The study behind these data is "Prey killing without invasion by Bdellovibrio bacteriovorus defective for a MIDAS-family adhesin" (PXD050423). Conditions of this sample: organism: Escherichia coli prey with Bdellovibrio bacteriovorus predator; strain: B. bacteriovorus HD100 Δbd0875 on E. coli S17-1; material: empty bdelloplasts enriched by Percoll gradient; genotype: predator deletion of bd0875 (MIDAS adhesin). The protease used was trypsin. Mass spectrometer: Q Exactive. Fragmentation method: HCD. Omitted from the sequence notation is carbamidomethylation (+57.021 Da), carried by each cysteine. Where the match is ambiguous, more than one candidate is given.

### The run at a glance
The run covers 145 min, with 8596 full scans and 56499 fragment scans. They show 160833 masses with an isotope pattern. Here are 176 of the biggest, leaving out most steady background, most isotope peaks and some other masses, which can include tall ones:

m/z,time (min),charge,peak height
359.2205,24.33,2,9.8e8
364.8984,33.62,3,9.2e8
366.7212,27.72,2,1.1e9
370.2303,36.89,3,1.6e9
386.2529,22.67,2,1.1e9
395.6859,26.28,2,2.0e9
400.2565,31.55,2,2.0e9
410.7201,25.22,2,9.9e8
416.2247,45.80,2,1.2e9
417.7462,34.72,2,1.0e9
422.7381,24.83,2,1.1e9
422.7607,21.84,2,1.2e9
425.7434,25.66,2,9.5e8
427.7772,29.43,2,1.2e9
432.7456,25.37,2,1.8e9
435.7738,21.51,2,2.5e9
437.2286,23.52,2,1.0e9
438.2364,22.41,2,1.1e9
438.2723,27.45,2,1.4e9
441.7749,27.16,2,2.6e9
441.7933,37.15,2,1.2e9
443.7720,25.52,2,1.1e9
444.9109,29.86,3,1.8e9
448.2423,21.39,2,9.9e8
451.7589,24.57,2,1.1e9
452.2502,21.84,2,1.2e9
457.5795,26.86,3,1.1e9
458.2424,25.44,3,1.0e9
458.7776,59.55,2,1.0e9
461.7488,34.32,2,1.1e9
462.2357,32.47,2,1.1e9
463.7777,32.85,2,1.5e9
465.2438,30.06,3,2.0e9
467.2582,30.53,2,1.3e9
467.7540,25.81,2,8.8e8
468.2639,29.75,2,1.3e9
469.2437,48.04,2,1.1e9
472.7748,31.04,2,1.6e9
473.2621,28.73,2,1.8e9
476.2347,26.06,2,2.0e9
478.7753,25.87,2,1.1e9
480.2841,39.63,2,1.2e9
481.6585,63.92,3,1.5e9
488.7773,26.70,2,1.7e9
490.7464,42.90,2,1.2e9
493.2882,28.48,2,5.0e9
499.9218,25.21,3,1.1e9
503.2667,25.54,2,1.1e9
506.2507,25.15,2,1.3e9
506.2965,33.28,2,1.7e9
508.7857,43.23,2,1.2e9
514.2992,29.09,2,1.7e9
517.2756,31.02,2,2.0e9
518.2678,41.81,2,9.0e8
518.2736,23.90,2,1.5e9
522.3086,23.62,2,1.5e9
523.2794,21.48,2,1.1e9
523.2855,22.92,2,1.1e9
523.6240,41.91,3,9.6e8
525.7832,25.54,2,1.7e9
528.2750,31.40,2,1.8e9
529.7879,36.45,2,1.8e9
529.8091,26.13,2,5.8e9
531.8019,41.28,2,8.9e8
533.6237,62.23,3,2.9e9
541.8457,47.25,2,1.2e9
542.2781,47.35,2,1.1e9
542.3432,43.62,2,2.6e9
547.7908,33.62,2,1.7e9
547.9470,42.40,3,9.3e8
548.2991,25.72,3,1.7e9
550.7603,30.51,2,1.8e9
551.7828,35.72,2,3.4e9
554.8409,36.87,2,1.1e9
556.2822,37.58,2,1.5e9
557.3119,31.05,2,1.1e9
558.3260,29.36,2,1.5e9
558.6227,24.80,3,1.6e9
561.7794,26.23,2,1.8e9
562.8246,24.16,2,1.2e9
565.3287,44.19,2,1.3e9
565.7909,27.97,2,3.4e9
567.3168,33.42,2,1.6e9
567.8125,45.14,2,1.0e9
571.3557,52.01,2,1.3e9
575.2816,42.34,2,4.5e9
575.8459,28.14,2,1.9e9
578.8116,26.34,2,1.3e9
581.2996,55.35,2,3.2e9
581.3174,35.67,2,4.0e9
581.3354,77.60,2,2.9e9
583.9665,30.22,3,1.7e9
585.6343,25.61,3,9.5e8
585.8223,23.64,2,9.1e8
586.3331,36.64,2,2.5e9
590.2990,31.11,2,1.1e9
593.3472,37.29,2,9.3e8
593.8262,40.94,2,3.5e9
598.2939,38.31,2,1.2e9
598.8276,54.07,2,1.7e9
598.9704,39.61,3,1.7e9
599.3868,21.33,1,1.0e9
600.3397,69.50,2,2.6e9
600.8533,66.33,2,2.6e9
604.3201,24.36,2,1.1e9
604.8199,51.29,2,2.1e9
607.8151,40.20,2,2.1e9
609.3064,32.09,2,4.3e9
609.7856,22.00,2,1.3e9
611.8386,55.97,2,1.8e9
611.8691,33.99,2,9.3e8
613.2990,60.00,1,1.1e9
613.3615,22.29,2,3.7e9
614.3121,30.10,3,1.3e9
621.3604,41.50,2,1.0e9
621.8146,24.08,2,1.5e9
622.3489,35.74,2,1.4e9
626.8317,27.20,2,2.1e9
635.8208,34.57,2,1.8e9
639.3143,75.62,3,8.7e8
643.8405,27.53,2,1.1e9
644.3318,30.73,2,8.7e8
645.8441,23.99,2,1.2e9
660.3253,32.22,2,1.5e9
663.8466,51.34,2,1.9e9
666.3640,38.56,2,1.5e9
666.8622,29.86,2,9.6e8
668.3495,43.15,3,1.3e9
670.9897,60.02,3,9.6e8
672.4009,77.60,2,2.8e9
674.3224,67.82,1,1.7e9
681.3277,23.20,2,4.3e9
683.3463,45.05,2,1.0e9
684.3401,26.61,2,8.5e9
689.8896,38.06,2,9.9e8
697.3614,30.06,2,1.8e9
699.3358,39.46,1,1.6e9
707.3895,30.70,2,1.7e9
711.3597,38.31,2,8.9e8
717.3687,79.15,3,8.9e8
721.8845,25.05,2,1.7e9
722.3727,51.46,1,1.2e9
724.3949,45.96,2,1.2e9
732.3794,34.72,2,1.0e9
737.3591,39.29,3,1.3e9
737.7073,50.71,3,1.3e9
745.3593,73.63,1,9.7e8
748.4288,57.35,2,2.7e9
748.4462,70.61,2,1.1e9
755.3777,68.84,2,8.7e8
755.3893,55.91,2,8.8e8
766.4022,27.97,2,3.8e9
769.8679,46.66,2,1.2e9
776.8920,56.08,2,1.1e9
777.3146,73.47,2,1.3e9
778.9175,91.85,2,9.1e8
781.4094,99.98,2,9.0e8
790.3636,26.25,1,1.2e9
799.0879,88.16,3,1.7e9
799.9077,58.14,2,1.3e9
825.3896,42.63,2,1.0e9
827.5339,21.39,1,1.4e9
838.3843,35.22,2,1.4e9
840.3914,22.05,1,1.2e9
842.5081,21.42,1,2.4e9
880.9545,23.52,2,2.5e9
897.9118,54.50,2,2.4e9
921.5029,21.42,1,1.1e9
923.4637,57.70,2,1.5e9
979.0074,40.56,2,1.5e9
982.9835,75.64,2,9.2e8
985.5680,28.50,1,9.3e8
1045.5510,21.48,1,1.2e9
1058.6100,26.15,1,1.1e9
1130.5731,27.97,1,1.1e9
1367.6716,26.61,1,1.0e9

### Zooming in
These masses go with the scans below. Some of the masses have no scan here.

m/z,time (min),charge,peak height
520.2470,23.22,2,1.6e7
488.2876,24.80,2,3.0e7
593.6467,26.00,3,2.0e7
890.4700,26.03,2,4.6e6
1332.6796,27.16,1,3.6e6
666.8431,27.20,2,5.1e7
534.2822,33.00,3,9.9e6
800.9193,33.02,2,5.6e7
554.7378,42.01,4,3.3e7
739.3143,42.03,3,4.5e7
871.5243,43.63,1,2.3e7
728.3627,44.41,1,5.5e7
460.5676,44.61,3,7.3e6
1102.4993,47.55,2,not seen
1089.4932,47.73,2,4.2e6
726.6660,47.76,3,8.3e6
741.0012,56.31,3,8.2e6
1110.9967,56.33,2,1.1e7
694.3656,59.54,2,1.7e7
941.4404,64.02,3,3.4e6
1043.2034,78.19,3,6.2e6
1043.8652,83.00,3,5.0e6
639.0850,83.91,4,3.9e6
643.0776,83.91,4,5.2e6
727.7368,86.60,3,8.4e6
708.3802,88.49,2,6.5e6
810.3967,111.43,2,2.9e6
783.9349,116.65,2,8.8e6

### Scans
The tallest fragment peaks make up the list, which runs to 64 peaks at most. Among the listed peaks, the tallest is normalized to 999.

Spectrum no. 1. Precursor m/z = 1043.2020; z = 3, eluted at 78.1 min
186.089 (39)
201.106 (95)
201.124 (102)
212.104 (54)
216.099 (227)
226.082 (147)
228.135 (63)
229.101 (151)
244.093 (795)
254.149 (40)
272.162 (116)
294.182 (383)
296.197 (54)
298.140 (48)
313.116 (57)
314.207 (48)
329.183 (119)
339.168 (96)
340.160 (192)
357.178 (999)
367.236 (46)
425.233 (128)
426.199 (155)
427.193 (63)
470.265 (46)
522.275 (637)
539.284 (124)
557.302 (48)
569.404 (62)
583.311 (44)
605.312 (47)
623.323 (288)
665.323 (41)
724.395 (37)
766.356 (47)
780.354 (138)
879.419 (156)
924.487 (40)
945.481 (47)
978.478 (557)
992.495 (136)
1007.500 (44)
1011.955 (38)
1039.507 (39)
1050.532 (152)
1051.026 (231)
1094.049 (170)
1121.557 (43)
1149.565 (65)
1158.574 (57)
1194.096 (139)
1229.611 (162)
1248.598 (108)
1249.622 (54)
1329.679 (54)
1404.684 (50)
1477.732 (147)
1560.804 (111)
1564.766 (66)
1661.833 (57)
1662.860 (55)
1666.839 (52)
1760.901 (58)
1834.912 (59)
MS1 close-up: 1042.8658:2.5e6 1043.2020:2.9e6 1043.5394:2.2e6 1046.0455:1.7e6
Putative peptide: NELLSLAAQSPDQVTGVRPNGLEDTPMFK
Confidence: almost certain
Peak assignments: 294.18: y2, 522.28: y4, 623.32: y5, 1248.60: y11, 1404.68: y12, 1560.80: y14, 1661.83: y15, 1760.90: y16, 1051.03: y19(2+), 1158.57: y21(2+), 1194.10: y22(2+), 1229.61: y23(2+), 1329.68: y25(2+), 244.09: b2, 357.18: b3, 470.27: b4, 557.30: b5, 605.31: y5-18, 1149.57: y21-18(2+), 226.08: b2-18, 339.17: b3-18, 539.28: b5-18, 724.40: b7-17, 216.10: a2, 329.18: a3, 201.11: PM-28 internal, 201.12: LS internal, 212.10: PN internal, 228.14: QV internal, 229.10: PM internal, 254.15: SLA-18 internal, 272.16: SLA internal, 296.20: LLS-18 internal, 314.21: LLS internal

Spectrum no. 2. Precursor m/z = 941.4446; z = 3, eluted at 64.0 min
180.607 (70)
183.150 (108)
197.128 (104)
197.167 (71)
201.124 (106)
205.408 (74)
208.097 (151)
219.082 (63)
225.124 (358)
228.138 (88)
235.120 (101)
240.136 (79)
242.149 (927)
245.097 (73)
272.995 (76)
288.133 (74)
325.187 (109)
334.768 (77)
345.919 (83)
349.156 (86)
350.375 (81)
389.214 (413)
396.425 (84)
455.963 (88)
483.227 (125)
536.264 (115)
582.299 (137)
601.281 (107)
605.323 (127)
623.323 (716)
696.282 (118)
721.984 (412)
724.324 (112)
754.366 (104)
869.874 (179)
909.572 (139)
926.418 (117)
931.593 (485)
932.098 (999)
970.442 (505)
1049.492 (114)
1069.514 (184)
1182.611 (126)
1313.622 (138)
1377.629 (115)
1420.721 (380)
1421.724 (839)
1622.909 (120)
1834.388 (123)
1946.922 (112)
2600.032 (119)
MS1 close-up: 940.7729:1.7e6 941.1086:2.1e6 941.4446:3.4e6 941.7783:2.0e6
Putative peptide: LQYGCTWVNTHFMLVSEMPHGGQK selected as M+2
Confidence: highly likely
Peak assignments: 389.21: y4, 623.32: y6, 754.37: y7, 970.44: y9, 1069.51: y10, 1182.61: y11, 1313.62: y12, 1049.49: y18(2+), 242.15: b2, 225.12: b2-17

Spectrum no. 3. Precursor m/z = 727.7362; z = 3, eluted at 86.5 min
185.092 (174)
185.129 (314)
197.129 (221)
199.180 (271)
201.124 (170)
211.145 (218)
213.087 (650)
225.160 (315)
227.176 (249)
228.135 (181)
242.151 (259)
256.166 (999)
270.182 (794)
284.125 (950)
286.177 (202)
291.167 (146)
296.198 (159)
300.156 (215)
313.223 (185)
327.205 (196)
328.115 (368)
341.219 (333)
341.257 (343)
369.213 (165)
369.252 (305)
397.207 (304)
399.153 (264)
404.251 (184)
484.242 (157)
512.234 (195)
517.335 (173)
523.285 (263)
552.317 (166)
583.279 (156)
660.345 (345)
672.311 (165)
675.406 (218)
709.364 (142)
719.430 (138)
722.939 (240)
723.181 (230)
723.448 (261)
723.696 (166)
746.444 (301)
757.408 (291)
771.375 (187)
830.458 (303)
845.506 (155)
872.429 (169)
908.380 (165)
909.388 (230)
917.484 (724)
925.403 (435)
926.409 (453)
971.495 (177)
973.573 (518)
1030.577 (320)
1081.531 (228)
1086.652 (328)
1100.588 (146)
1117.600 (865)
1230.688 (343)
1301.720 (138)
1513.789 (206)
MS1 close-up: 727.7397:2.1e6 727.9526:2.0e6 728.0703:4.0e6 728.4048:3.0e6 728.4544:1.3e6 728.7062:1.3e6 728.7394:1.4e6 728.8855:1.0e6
Putative peptide: LGVVALDPDALSISGLHNYVK
Confidence: almost certain
Peak assignments: 523.29: y4, 660.35: y5, 830.46: y7, 917.48: y8, 1030.58: y9, 1117.60: y10, 1230.69: y11, 1301.72: y12, 1513.79: y14, 757.41: y14(2+), 270.18: b3, 369.25: b4, 1100.59: y10-17, 341.26: a4, 256.17: GVV internal, 284.13: PDA internal, 300.16: ALD internal, 327.21: GVVA internal, 328.12: DPD internal, 397.21: ALDP internal, 399.15: DPDA internal, 484.24: PDALS internal

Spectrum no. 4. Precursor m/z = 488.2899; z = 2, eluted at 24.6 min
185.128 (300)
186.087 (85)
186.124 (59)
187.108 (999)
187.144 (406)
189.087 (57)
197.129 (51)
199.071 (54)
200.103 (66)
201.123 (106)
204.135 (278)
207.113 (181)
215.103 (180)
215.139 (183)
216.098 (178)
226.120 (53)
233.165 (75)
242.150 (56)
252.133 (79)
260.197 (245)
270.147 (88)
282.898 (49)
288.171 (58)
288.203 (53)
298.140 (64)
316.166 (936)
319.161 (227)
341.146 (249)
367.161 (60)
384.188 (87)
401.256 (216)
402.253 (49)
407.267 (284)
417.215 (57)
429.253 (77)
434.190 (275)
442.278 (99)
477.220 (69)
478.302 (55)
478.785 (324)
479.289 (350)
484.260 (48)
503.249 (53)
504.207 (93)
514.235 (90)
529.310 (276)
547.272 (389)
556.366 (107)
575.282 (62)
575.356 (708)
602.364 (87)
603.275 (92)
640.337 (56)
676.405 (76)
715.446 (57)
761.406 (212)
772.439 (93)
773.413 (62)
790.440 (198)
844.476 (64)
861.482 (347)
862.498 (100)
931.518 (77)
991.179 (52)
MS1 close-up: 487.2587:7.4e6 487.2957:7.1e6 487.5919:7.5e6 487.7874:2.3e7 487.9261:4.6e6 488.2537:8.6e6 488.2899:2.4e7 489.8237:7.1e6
Putative peptide: IANTPAFIK selected as M+1
Confidence: highly likely
Peak assignments: 260.20: y2, 407.27: y3, 478.30: y4, 575.36: y5, 676.41: y6, 790.44: y7, 861.48: y8, 185.13: b2, 772.44: y7-18, 773.41: y7-17, 478.79: precursor-18(2+), 252.13: TPA-18 internal, 270.15: TPA internal, 316.17: PAF internal, 384.19: ANTP internal, 417.22: TPAF internal, 429.25: PAFI internal, 479.29: precursor-18(2+) M+1

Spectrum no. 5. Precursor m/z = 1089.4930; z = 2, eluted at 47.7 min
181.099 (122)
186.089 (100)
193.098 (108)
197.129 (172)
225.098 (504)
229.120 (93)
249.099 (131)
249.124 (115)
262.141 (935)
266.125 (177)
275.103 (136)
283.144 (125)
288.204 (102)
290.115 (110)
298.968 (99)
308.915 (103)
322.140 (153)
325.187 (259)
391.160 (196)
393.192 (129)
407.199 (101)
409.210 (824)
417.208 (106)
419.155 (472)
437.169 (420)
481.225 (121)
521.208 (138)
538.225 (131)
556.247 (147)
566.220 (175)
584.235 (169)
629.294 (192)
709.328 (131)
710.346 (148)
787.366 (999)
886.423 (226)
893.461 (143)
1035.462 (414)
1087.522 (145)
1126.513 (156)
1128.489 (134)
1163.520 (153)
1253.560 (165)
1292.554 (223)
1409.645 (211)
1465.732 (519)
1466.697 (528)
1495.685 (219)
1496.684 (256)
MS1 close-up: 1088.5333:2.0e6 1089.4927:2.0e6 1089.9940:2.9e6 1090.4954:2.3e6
Putative peptide: DGYTFVSHQQEVGTGYFDK
Confidence: almost certain
Peak assignments: 262.14: y2, 409.21: y3, 629.29: y5, 787.37: y7, 886.42: y8, 1495.69: y13, 437.17: b4, 584.24: b5, 1035.46: b9, 1163.52: b10, 1292.55: b11, 1126.51: y10-17, 419.16: b4-18, 566.22: b5-18, 225.10: SH internal, 229.12: EV internal, 249.12: TF internal, 266.13: HQ internal, 322.14: GYT internal, 1496.68: y13 M+1

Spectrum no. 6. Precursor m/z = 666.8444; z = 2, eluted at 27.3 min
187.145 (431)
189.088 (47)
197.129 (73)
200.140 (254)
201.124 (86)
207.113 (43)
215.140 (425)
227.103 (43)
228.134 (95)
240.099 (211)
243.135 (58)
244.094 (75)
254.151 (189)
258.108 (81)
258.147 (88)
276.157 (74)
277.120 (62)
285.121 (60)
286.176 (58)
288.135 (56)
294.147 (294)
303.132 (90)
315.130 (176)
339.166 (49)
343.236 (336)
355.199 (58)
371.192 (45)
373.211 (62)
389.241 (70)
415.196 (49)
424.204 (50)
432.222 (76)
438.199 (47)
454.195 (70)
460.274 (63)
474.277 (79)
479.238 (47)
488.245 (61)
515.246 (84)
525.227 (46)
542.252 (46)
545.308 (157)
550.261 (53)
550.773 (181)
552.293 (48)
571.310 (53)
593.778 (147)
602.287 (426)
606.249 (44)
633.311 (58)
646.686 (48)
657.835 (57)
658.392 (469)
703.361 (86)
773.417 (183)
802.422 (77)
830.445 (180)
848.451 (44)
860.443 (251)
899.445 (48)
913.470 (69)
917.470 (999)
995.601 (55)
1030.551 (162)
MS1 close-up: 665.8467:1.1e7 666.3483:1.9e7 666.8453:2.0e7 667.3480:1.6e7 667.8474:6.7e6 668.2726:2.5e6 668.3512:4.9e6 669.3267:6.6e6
Putative peptide: TSNLGSDLIQER
Confidence: almost certain
Peak assignments: 432.22: y3, 545.31: y4, 658.39: y5, 773.42: y6, 860.44: y7, 917.47: y8, 1030.55: y9, 189.09: b2, 303.13: b3, 415.20: y3-17, 285.12: b3-18, 542.25: b6-18, 657.84: precursor-18(2+), 258.15: LGS internal, 371.19: IQE internal

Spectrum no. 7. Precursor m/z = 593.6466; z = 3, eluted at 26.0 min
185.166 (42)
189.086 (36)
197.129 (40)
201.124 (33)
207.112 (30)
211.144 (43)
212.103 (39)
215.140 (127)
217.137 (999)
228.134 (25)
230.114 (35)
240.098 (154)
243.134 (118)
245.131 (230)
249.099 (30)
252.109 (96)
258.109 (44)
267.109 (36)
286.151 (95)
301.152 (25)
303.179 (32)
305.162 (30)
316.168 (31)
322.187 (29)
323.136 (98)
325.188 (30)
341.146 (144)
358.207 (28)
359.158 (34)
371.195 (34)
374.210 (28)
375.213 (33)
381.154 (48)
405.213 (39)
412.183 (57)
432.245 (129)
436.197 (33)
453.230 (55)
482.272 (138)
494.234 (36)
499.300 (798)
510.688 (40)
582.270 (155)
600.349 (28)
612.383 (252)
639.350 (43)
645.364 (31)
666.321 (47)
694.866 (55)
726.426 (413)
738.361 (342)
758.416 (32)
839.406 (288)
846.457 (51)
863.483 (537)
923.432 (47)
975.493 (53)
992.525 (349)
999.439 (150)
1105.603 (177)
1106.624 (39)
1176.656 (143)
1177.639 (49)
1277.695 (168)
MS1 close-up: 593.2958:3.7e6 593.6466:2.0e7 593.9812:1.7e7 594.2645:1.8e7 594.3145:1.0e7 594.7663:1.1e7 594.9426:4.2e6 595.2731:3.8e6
Putative peptide: MLEQTALEHNIPVQR
Confidence: almost certain
Peak assignments: 303.18: y2, 499.30: y4, 612.38: y5, 726.43: y6, 863.48: y7, 432.25: y7(2+), 992.53: y8, 1105.60: y9, 1176.66: y10, 1277.70: y11, 639.35: y11(2+), 245.13: b2, 286.15: y2-17, 482.27: y4-17, 846.46: y7-17, 975.49: y8-17, 694.87: y12-17(2+), 217.14: a2, 197.13: PV internal, 211.14: IP internal, 212.10: QT-18 internal, 215.14: LE-28 internal, 228.13: NI internal, 230.11: QT internal, 240.10: EQ-18 internal, 243.13: LE internal, 249.10: EH-18 internal, 252.11: HN internal, 258.11: EQ internal, 267.11: EH internal, 301.15: QTA internal, 325.19: NIP internal, 341.15: EQT-18 internal, 359.16: EQT internal, 371.20: LEQ internal, 381.15: EHN internal, 494.23: LEHN internal

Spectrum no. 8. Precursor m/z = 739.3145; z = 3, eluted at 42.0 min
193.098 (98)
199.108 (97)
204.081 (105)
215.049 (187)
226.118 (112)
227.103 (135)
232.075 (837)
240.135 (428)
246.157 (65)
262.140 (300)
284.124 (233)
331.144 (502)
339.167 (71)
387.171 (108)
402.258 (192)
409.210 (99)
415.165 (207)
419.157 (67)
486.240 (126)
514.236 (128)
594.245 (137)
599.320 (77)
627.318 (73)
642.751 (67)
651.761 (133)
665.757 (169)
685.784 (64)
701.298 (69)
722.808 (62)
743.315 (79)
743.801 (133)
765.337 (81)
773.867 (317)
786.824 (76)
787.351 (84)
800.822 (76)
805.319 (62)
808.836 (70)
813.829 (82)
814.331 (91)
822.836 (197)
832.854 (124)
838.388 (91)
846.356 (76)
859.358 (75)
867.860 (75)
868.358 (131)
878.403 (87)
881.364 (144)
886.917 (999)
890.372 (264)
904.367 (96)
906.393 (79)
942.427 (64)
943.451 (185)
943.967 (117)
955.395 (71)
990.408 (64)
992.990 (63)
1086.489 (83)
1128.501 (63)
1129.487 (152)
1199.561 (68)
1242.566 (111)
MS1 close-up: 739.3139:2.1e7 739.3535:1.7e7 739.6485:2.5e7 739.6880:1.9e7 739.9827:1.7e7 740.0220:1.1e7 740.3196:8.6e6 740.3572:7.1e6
Putative peptide: DGYTFVSHQQEVGTGYFDK and a calcium ion in place of two protons (+37.947 Da), position not fixed by the fragments
Confidence: about even
Peak assignments: 262.14: y2, 409.21: y3, 665.76: b11(2+), 743.80: b13(2+), 822.84: b15(2+), 904.37: b16(2+), 419.16: b4-18, 813.83: b15-18(2+), 814.33: b15-18(2+) M+1

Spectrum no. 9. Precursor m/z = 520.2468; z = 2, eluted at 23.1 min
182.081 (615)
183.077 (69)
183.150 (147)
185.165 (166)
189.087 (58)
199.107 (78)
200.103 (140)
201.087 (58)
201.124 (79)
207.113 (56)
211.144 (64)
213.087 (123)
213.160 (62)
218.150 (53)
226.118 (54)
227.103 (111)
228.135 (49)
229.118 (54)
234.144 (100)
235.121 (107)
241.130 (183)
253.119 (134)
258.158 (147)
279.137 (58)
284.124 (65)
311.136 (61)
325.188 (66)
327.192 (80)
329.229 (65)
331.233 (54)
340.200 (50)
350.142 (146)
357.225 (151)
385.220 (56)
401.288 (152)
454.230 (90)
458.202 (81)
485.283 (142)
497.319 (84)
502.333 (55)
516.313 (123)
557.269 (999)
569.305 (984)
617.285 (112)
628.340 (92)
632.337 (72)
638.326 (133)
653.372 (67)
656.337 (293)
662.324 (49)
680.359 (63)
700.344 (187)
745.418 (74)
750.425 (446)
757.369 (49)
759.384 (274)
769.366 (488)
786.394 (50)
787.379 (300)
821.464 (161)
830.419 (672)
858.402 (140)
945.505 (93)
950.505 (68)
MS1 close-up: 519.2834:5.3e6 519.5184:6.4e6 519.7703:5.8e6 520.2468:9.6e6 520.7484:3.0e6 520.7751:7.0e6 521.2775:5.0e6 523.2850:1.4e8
Putative peptide: TRVPDMSAY
Confidence: almost certain
Peak assignments: 182.08: y1, 253.12: y2, 258.16: b2, 357.23: b3, 569.31: b5, 700.34: b6, 787.38: b7, 241.13: b2-17, 340.20: b3-17, 769.37: b7-18, 329.23: a3, 759.38: a7

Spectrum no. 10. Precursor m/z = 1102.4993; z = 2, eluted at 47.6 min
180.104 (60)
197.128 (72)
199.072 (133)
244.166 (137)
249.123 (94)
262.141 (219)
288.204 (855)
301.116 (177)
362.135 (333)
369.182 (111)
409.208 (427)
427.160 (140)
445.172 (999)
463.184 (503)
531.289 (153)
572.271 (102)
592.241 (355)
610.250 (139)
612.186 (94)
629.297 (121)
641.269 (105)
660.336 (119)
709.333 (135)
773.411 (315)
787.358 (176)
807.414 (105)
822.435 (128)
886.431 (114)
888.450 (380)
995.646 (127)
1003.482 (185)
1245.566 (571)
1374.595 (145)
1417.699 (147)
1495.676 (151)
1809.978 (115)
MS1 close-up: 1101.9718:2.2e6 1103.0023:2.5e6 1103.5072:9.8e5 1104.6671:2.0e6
Relative to scan 5, this peptide measures about 26.01 Da heavier. Recurring here: that scan's y2, y3, y5, y7, y8 and y13. Moved by the same mass: that scan's b4 to 463.18, b5 to 610.25.
Putative peptide: [Delta:H(2)C(2)]-DGYTFVSHQQEVGTGYFDK
Confidence: highly likely
Peak assignments: 262.14: y2, 409.21: y3, 572.27: y4, 629.30: y5, 787.36: y7, 886.43: y8, 1495.68: y13, 1003.48: y17(2+), 199.07: b2, 362.14: b3, 463.18: b4, 610.25: b5, 445.17: b4-18, 592.24: b5-18, 249.12: TF internal

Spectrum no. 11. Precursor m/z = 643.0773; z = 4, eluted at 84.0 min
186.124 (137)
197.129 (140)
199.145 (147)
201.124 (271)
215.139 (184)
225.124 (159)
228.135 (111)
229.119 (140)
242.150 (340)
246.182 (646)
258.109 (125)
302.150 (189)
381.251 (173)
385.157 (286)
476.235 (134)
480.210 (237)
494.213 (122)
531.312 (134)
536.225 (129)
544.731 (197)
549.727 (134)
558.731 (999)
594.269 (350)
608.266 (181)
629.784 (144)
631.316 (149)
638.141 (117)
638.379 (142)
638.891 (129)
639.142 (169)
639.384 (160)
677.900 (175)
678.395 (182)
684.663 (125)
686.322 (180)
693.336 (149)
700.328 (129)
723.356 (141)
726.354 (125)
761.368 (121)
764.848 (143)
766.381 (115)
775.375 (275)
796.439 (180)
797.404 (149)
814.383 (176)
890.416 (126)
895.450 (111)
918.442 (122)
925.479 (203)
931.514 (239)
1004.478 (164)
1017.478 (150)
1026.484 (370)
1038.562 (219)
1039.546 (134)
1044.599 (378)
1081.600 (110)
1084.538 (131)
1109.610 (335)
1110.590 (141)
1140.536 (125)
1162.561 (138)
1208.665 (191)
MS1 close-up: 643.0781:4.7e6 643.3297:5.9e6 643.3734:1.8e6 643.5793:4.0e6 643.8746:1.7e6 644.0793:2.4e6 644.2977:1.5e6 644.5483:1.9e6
Putative peptide: unidentified

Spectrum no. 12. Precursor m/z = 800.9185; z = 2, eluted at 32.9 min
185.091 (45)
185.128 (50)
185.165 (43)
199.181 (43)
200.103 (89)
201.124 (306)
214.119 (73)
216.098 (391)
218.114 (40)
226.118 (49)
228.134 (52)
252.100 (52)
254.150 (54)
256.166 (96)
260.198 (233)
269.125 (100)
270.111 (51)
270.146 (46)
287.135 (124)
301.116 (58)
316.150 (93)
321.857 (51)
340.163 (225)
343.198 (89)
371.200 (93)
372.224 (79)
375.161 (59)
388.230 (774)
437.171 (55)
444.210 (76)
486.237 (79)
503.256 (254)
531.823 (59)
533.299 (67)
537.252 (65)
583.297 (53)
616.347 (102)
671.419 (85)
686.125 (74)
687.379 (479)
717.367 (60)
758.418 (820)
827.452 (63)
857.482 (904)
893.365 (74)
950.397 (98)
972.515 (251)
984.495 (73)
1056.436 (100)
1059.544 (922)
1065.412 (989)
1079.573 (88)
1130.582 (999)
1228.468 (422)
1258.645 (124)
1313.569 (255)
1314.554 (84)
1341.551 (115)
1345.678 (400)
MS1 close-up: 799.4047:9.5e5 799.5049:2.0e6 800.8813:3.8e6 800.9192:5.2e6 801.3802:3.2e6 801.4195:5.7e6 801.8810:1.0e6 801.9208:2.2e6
Putative peptide: AAISQASDVAALDNVR
Confidence: almost certain
Peak assignments: 388.23: y3, 503.26: y4, 616.35: y5, 687.38: y6, 758.42: y7, 857.48: y8, 972.52: y9, 1059.54: y10, 1130.58: y11, 1258.65: y12, 1345.68: y13, 256.17: b3, 343.20: b4, 371.20: y3-17, 486.24: y4-17, 185.13: AI internal, 200.10: QA internal, 201.12: IS internal, 214.12: NV internal, 216.10: SQ internal, 269.13: SQA-18 internal, 287.14: SQA internal

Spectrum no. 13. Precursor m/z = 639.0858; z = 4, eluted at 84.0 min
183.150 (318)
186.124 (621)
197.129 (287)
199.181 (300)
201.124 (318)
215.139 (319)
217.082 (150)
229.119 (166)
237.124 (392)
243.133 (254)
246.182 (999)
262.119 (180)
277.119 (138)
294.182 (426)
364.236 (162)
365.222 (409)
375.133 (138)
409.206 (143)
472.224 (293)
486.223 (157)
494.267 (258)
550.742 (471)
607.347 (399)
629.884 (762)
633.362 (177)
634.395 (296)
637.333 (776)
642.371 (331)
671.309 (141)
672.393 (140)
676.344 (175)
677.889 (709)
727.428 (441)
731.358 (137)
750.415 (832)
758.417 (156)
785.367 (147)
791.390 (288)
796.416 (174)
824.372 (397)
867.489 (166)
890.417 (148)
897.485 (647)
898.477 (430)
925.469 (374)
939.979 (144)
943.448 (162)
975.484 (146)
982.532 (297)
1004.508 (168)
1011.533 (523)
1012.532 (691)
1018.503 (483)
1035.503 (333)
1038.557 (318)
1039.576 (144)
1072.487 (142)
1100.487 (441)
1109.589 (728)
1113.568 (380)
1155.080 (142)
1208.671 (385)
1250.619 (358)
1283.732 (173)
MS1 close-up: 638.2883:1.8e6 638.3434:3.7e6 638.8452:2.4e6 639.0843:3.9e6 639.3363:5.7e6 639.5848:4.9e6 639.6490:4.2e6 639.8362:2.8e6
Putative peptide: SGKSELEAFEVALENVRPTVEVK, carrying a sodium ion in place of a proton (+21.982 Da) at an undetermined site
Confidence: about even
Peak assignments: 246.18: y2, 672.39: y6, 1283.73: y11, 642.37: y11(2+), 677.89: y12(2+), 727.43: y13(2+), 824.37: b8, 486.22: b9(2+), 1100.49: b10, 550.74: b10(2+), 633.36: y11-18(2+), 1072.49: a10

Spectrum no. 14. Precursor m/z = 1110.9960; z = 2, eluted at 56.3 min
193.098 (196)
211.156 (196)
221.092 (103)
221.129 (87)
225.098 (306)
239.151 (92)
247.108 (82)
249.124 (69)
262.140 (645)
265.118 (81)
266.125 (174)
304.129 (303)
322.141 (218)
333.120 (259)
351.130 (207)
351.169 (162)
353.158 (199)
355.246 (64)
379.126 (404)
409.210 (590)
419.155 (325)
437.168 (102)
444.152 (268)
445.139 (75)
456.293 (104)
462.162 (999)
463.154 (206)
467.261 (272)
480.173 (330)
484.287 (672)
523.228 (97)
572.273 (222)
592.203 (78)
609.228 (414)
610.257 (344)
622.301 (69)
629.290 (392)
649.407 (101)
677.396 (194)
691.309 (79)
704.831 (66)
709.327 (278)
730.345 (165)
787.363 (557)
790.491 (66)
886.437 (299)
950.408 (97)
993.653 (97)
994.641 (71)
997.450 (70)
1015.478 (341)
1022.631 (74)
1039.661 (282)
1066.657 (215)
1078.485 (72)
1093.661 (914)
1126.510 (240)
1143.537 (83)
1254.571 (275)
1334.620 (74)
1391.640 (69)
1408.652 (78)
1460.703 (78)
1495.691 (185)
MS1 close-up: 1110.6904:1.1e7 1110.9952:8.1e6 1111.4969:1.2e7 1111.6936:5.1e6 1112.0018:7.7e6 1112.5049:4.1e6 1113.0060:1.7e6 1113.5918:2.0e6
Compared with scan 5, this peptide measures about 43.01 Da heavier. Shared peaks include that scan's y2, y3, y5, y7, y8 and y13. Shifted by that mass: that scan's b4 to 480.17.
Putative peptide: [Carbamyl]-DGYTFVSHQQEVGTGYFDK
Confidence: highly likely
Peak assignments: 262.14: y2, 409.21: y3, 572.27: y4, 629.29: y5, 730.35: y6, 787.36: y7, 886.44: y8, 1015.48: y9, 1143.54: y10, 1408.65: y12, 704.83: y12(2+), 1495.69: y13, 379.13: b3, 480.17: b4, 950.41: b8, 1126.51: y10-17, 1254.57: y11-17, 1391.64: y12-17, 462.16: b4-18, 609.23: b5-18, 351.13: a3, 193.10: GY-28 internal, 221.09: GY internal, 221.13: TF-28 internal, 225.10: SH internal, 247.11: YT-18 internal, 249.12: TF internal, 265.12: YT internal, 266.13: HQ internal, 304.13: GYT-18 internal, 322.14: GYT internal, 353.16: SHQ internal, 523.23: HQQE internal

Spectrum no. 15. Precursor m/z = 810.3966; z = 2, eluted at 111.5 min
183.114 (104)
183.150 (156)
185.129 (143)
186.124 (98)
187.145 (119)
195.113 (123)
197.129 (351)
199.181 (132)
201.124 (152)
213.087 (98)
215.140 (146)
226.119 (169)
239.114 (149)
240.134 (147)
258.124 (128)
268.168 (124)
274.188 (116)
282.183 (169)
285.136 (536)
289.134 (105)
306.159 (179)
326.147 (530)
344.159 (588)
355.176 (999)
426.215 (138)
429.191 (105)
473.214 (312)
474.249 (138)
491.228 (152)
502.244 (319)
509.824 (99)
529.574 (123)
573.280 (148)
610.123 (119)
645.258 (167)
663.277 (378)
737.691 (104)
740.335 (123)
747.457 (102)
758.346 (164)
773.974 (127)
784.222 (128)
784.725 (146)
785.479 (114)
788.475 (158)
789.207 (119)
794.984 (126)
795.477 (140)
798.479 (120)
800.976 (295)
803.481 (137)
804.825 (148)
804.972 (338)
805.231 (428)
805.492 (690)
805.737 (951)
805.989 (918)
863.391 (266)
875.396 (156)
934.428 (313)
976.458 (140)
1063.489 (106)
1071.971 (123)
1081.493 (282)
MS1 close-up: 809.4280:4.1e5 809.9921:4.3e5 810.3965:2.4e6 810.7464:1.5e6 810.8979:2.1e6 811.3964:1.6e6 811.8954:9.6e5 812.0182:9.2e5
Putative peptide: ALPAWFASLGDFHTS
Confidence: almost certain
Peak assignments: 344.16: y3, 491.23: y4, 663.28: y6, 863.39: y8, 934.43: y9, 1081.49: y10, 185.13: b2, 282.18: b3, 326.15: y3-18, 473.21: y4-18, 645.26: y6-18, 758.35: y7-18, 1063.49: y10-18, 355.18: PAW internal, 502.24: PAWF internal, 573.28: PAWFA internal

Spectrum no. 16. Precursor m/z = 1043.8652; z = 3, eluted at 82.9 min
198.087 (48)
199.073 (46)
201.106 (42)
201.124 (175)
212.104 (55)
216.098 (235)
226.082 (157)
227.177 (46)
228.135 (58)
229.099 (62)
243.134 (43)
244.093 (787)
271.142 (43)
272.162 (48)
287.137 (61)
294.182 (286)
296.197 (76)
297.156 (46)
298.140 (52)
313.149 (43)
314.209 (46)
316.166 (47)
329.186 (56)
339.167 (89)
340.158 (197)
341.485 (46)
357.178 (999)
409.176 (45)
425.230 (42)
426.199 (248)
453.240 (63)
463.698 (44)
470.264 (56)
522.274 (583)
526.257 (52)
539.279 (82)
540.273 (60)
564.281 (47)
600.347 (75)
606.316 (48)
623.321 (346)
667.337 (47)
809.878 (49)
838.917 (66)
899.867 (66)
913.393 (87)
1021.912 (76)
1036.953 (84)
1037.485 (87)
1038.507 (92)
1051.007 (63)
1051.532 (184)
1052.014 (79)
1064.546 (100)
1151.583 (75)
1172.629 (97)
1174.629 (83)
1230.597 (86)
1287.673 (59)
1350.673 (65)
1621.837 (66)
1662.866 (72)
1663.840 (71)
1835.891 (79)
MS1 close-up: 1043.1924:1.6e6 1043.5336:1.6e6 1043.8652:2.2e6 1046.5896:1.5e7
Putative peptide: NELLSLAAQSPDQVTGVRPNGLEDTPMFK selected as M+2
Confidence: about even
Alternative assignments: NELLSLAAQSPDQVTGVRPN[Deamidated]GLEDTPMFK selected as M+1 - less likely
The 1 Da shift has two readings: isotope or deamidation.
Peak assignments, assuming the first: 294.18: y2, 425.23: y3, 522.27: y4, 623.32: y5, 1037.49: y9, 1051.01: y19(2+), 244.09: b2, 357.18: b3, 470.26: b4, 1230.60: y11-18, 226.08: b2-18, 339.17: b3-18, 453.24: b4-17, 539.28: b5-18, 540.27: b5-17, 1350.67: b13-17, 216.10: a2, 329.19: a3, 201.11: PM-28 internal, 201.12: LS internal, 212.10: PN internal, 227.18: LL internal, 228.14: QV internal, 229.10: PM internal, 243.13: EL internal, 271.14: AAQ internal, 272.16: SLA internal, 287.14: AQS internal, 296.20: LLS-18 internal, 313.15: QSP internal, 314.21: LLS internal

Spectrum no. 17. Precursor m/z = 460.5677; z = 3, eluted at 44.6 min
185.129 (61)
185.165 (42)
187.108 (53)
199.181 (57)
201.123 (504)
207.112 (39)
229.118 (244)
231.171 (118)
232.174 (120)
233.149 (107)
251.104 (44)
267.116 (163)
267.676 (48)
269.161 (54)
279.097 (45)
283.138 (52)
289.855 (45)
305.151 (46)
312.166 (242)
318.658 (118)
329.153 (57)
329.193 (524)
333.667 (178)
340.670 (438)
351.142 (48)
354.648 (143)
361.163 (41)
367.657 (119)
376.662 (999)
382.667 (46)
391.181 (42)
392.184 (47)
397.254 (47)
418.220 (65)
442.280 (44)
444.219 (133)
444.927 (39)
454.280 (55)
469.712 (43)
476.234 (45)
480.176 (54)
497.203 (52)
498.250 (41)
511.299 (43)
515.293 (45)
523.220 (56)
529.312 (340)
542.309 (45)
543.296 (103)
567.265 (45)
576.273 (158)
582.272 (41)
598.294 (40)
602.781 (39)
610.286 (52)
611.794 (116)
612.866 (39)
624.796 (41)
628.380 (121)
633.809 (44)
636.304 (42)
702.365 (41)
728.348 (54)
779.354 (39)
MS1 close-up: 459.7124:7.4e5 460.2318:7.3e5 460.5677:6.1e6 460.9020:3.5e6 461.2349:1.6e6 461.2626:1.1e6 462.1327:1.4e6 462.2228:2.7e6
Putative peptide: LAAETIDVSLPGR and a calcium ion in place of two protons (+37.947 Da), position not fixed by the fragments
Confidence: highly likely
Peak assignments: 329.19: y3, 442.28: y4, 529.31: y5, 628.38: y6, 391.18: y7(2+), 498.25: y9(2+), 598.29: y11(2+), 633.81: y12(2+), 185.13: b2, 312.17: y3-17, 511.30: y5-18, 382.67: y7-17(2+), 624.80: y12-18(2+)

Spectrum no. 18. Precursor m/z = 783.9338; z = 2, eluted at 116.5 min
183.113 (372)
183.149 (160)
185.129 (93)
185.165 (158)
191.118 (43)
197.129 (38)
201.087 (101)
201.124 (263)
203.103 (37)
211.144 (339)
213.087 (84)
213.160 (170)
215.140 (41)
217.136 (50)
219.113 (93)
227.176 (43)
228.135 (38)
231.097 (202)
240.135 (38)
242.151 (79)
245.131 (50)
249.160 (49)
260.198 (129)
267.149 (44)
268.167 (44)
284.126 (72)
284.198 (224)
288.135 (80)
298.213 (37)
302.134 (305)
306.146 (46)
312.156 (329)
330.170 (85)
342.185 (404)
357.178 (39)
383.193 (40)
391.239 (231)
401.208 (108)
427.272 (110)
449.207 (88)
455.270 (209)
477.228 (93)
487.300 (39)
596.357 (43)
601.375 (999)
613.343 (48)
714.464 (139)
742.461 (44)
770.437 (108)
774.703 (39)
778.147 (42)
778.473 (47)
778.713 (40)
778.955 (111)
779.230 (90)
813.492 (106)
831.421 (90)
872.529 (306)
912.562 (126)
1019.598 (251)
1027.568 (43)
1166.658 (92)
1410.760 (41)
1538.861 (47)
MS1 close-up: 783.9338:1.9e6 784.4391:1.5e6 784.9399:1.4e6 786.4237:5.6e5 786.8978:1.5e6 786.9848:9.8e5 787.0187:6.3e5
Putative peptide: VTEAFFSALPLMLK
Confidence: almost certain
Peak assignments: 260.20: y2, 391.24: y3, 601.38: y5, 714.46: y6, 872.53: y8, 1019.60: y9, 1166.66: y10, 201.12: b2, 330.17: b3, 401.21: b4, 487.30: y4-17, 183.11: b2-18, 312.16: b3-18, 383.19: b4-18, 183.15: LP-28 internal, 185.13: AL internal, 191.12: AF-28 internal, 201.09: EA internal, 203.10: TE-28 internal, 211.14: LP internal, 213.09: TE-18 internal, 217.14: LM-28 internal, 219.11: AF internal, 231.10: TE internal, 245.13: LM internal, 284.13: TEA-18 internal, 288.14: FSA-18 internal, 302.13: TEA internal, 306.15: FSA internal, 342.19: PLM internal, 449.21: TEAF internal, 455.27: LPLM internal

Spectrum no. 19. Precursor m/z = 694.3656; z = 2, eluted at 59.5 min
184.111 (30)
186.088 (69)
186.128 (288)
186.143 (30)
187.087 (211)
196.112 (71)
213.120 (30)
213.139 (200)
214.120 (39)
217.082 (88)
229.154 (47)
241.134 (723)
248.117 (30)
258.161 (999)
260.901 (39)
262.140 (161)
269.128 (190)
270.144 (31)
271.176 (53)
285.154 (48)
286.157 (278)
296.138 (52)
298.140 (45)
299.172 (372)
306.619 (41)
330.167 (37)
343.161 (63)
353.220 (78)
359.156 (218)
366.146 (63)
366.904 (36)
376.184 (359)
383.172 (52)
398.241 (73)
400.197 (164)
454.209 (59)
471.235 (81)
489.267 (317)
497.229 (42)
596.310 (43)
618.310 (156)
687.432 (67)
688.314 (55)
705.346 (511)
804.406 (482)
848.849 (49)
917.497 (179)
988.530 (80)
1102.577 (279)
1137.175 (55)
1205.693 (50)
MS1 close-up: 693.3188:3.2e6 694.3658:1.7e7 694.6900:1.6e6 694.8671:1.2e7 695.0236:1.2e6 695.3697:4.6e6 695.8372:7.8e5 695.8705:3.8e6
Putative peptide: WVNALVSELNDK
Confidence: almost certain
Peak assignments: 262.14: y2, 376.18: y3, 489.27: y4, 618.31: y5, 705.35: y6, 804.41: y7, 917.50: y8, 988.53: y9, 1102.58: y10, 286.16: b2, 400.20: b3, 471.24: b4, 359.16: y3-17, 688.31: y6-17, 383.17: b3-17, 454.21: b4-17, 258.16: a2, 186.09: NA internal, 214.12: VN internal, 217.08: SE internal, 285.15: VNA internal, 299.17: NAL internal, 330.17: SEL internal, 343.16: LND internal, 398.24: VNAL internal

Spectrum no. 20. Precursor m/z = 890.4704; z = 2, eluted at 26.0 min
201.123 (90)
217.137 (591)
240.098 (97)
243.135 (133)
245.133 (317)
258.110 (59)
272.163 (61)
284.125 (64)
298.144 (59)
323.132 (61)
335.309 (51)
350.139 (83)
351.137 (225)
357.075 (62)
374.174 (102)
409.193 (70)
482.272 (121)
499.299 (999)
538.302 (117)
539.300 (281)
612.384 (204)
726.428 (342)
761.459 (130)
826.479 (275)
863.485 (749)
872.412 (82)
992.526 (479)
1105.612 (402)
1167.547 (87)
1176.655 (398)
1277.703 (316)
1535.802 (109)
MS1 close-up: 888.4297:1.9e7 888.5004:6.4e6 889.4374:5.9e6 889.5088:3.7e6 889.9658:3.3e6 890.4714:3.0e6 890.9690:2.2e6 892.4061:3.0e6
Putative peptide: MLEQTALEHNIPVQR selected as M+1
Confidence: almost certain
Peak assignments: 499.30: y4, 612.38: y5, 726.43: y6, 863.49: y7, 992.53: y8, 1105.61: y9, 1176.66: y10, 1277.70: y11, 245.13: b2, 374.17: b3, 1167.55: b10, 482.27: y4-17, 217.14: a2, 240.10: EQ-18 internal, 243.14: LE internal, 258.11: EQ internal

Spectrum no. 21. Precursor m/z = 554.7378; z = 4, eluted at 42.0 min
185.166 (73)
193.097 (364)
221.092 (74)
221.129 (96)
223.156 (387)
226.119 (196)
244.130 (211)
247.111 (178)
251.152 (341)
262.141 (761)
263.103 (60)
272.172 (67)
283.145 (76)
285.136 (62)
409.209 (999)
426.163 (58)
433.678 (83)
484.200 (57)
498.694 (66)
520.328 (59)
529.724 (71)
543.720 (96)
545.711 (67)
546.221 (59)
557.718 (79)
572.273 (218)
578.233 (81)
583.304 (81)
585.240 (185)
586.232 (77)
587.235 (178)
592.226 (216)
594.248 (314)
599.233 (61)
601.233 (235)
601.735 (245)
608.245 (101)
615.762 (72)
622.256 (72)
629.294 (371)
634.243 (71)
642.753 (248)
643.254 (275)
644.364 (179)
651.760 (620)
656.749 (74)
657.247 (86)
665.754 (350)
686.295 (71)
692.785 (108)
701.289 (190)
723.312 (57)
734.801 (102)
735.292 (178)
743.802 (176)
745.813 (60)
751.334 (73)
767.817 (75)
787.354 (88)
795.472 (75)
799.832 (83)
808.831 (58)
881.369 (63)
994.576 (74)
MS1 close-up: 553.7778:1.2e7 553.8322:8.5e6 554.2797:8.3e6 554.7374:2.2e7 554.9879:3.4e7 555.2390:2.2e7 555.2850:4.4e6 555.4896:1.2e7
Putative peptide: DGYTFVSHQQEVGTGYFDK + a calcium ion in place of two protons (+37.947 Da) (site open)
Confidence: about even
Peak assignments: 262.14: y2, 409.21: y3, 572.27: y4, 629.29: y5, 601.23: b10(2+), 665.75: b11(2+), 743.80: b13(2+), 244.13: y2-18, 592.23: b10-18(2+), 656.75: b11-18(2+), 657.25: b11-17(2+), 734.80: b13-18(2+), 735.29: b13-17(2+), 601.74: b10(2+) M+1

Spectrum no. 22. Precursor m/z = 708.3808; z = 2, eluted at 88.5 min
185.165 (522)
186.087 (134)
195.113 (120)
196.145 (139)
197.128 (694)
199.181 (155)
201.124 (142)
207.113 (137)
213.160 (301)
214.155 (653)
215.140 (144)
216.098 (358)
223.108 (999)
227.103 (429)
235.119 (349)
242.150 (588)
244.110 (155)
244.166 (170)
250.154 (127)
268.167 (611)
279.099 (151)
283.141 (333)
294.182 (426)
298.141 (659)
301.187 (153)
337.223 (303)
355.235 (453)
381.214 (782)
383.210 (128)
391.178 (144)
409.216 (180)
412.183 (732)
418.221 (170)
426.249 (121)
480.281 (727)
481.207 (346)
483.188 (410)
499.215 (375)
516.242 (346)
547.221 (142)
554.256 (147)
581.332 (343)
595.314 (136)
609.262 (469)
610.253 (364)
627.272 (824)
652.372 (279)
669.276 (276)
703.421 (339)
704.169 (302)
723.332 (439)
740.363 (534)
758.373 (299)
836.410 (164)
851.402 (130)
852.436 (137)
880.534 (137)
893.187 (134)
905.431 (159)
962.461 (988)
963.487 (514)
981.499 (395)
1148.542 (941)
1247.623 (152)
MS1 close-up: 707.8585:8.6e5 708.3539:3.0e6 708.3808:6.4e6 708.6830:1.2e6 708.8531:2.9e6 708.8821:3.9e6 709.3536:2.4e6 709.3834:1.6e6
Putative peptide: QILPEANSQIVGF
Confidence: almost certain
Peak assignments: 223.11: y2, 242.15: b2, 355.24: b3, 581.33: b5, 652.37: b6, 981.50: b9, 337.22: b3-18, 836.41: b8-17, 963.49: b9-18, 214.16: a2, 298.14: PEA internal, 412.18: PEAN internal, 499.22: PEANS internal, 627.27: PEANSQ internal

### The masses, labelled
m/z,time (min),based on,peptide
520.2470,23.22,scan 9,TRVPDMSAY
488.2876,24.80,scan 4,IANTPAFIK selected as M+1
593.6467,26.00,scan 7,MLEQTALEHNIPVQR
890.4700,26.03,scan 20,MLEQTALEHNIPVQR selected as M+1
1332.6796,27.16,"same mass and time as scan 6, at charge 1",TSNLGSDLIQER
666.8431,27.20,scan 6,TSNLGSDLIQER
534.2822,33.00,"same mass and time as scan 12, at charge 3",AAISQASDVAALDNVR
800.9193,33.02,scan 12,AAISQASDVAALDNVR
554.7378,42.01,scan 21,"DGYTFVSHQQEVGTGYFDK, carrying a calcium ion in place of two protons (+37.947 Da) at an undetermined site (only a guess)"
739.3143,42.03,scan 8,"DGYTFVSHQQEVGTGYFDK and a calcium ion in place of two protons (+37.947 Da), position not fixed by the fragments (only a guess)"
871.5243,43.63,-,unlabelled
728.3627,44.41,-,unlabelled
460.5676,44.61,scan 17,"LAAETIDVSLPGR, carrying a calcium ion in place of two protons (+37.947 Da) at an undetermined site"
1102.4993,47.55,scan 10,[Delta:H(2)C(2)]-DGYTFVSHQQEVGTGYFDK
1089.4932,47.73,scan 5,DGYTFVSHQQEVGTGYFDK
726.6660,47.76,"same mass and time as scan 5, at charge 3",DGYTFVSHQQEVGTGYFDK
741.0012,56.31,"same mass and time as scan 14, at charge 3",[Carbamyl]-DGYTFVSHQQEVGTGYFDK
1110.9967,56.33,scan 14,[Carbamyl]-DGYTFVSHQQEVGTGYFDK
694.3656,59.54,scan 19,WVNALVSELNDK
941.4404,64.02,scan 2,LQYGCTWVNTHFMLVSEMPHGGQK selected as M+2
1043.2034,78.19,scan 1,NELLSLAAQSPDQVTGVRPNGLEDTPMFK
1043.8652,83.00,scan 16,NELLSLAAQSPDQVTGVRPNGLEDTPMFK selected as M+2 (uncertain)
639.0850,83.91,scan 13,SGKSELEAFEVALENVRPTVEVK with a sodium ion in place of a proton (+21.982 Da) (unlocalised) (only a guess)
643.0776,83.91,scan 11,unlabelled
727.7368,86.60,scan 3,LGVVALDPDALSISGLHNYVK
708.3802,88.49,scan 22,QILPEANSQIVGF
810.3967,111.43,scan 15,ALPAWFASLGDFHTS
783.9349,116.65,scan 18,VTEAFFSALPLMLK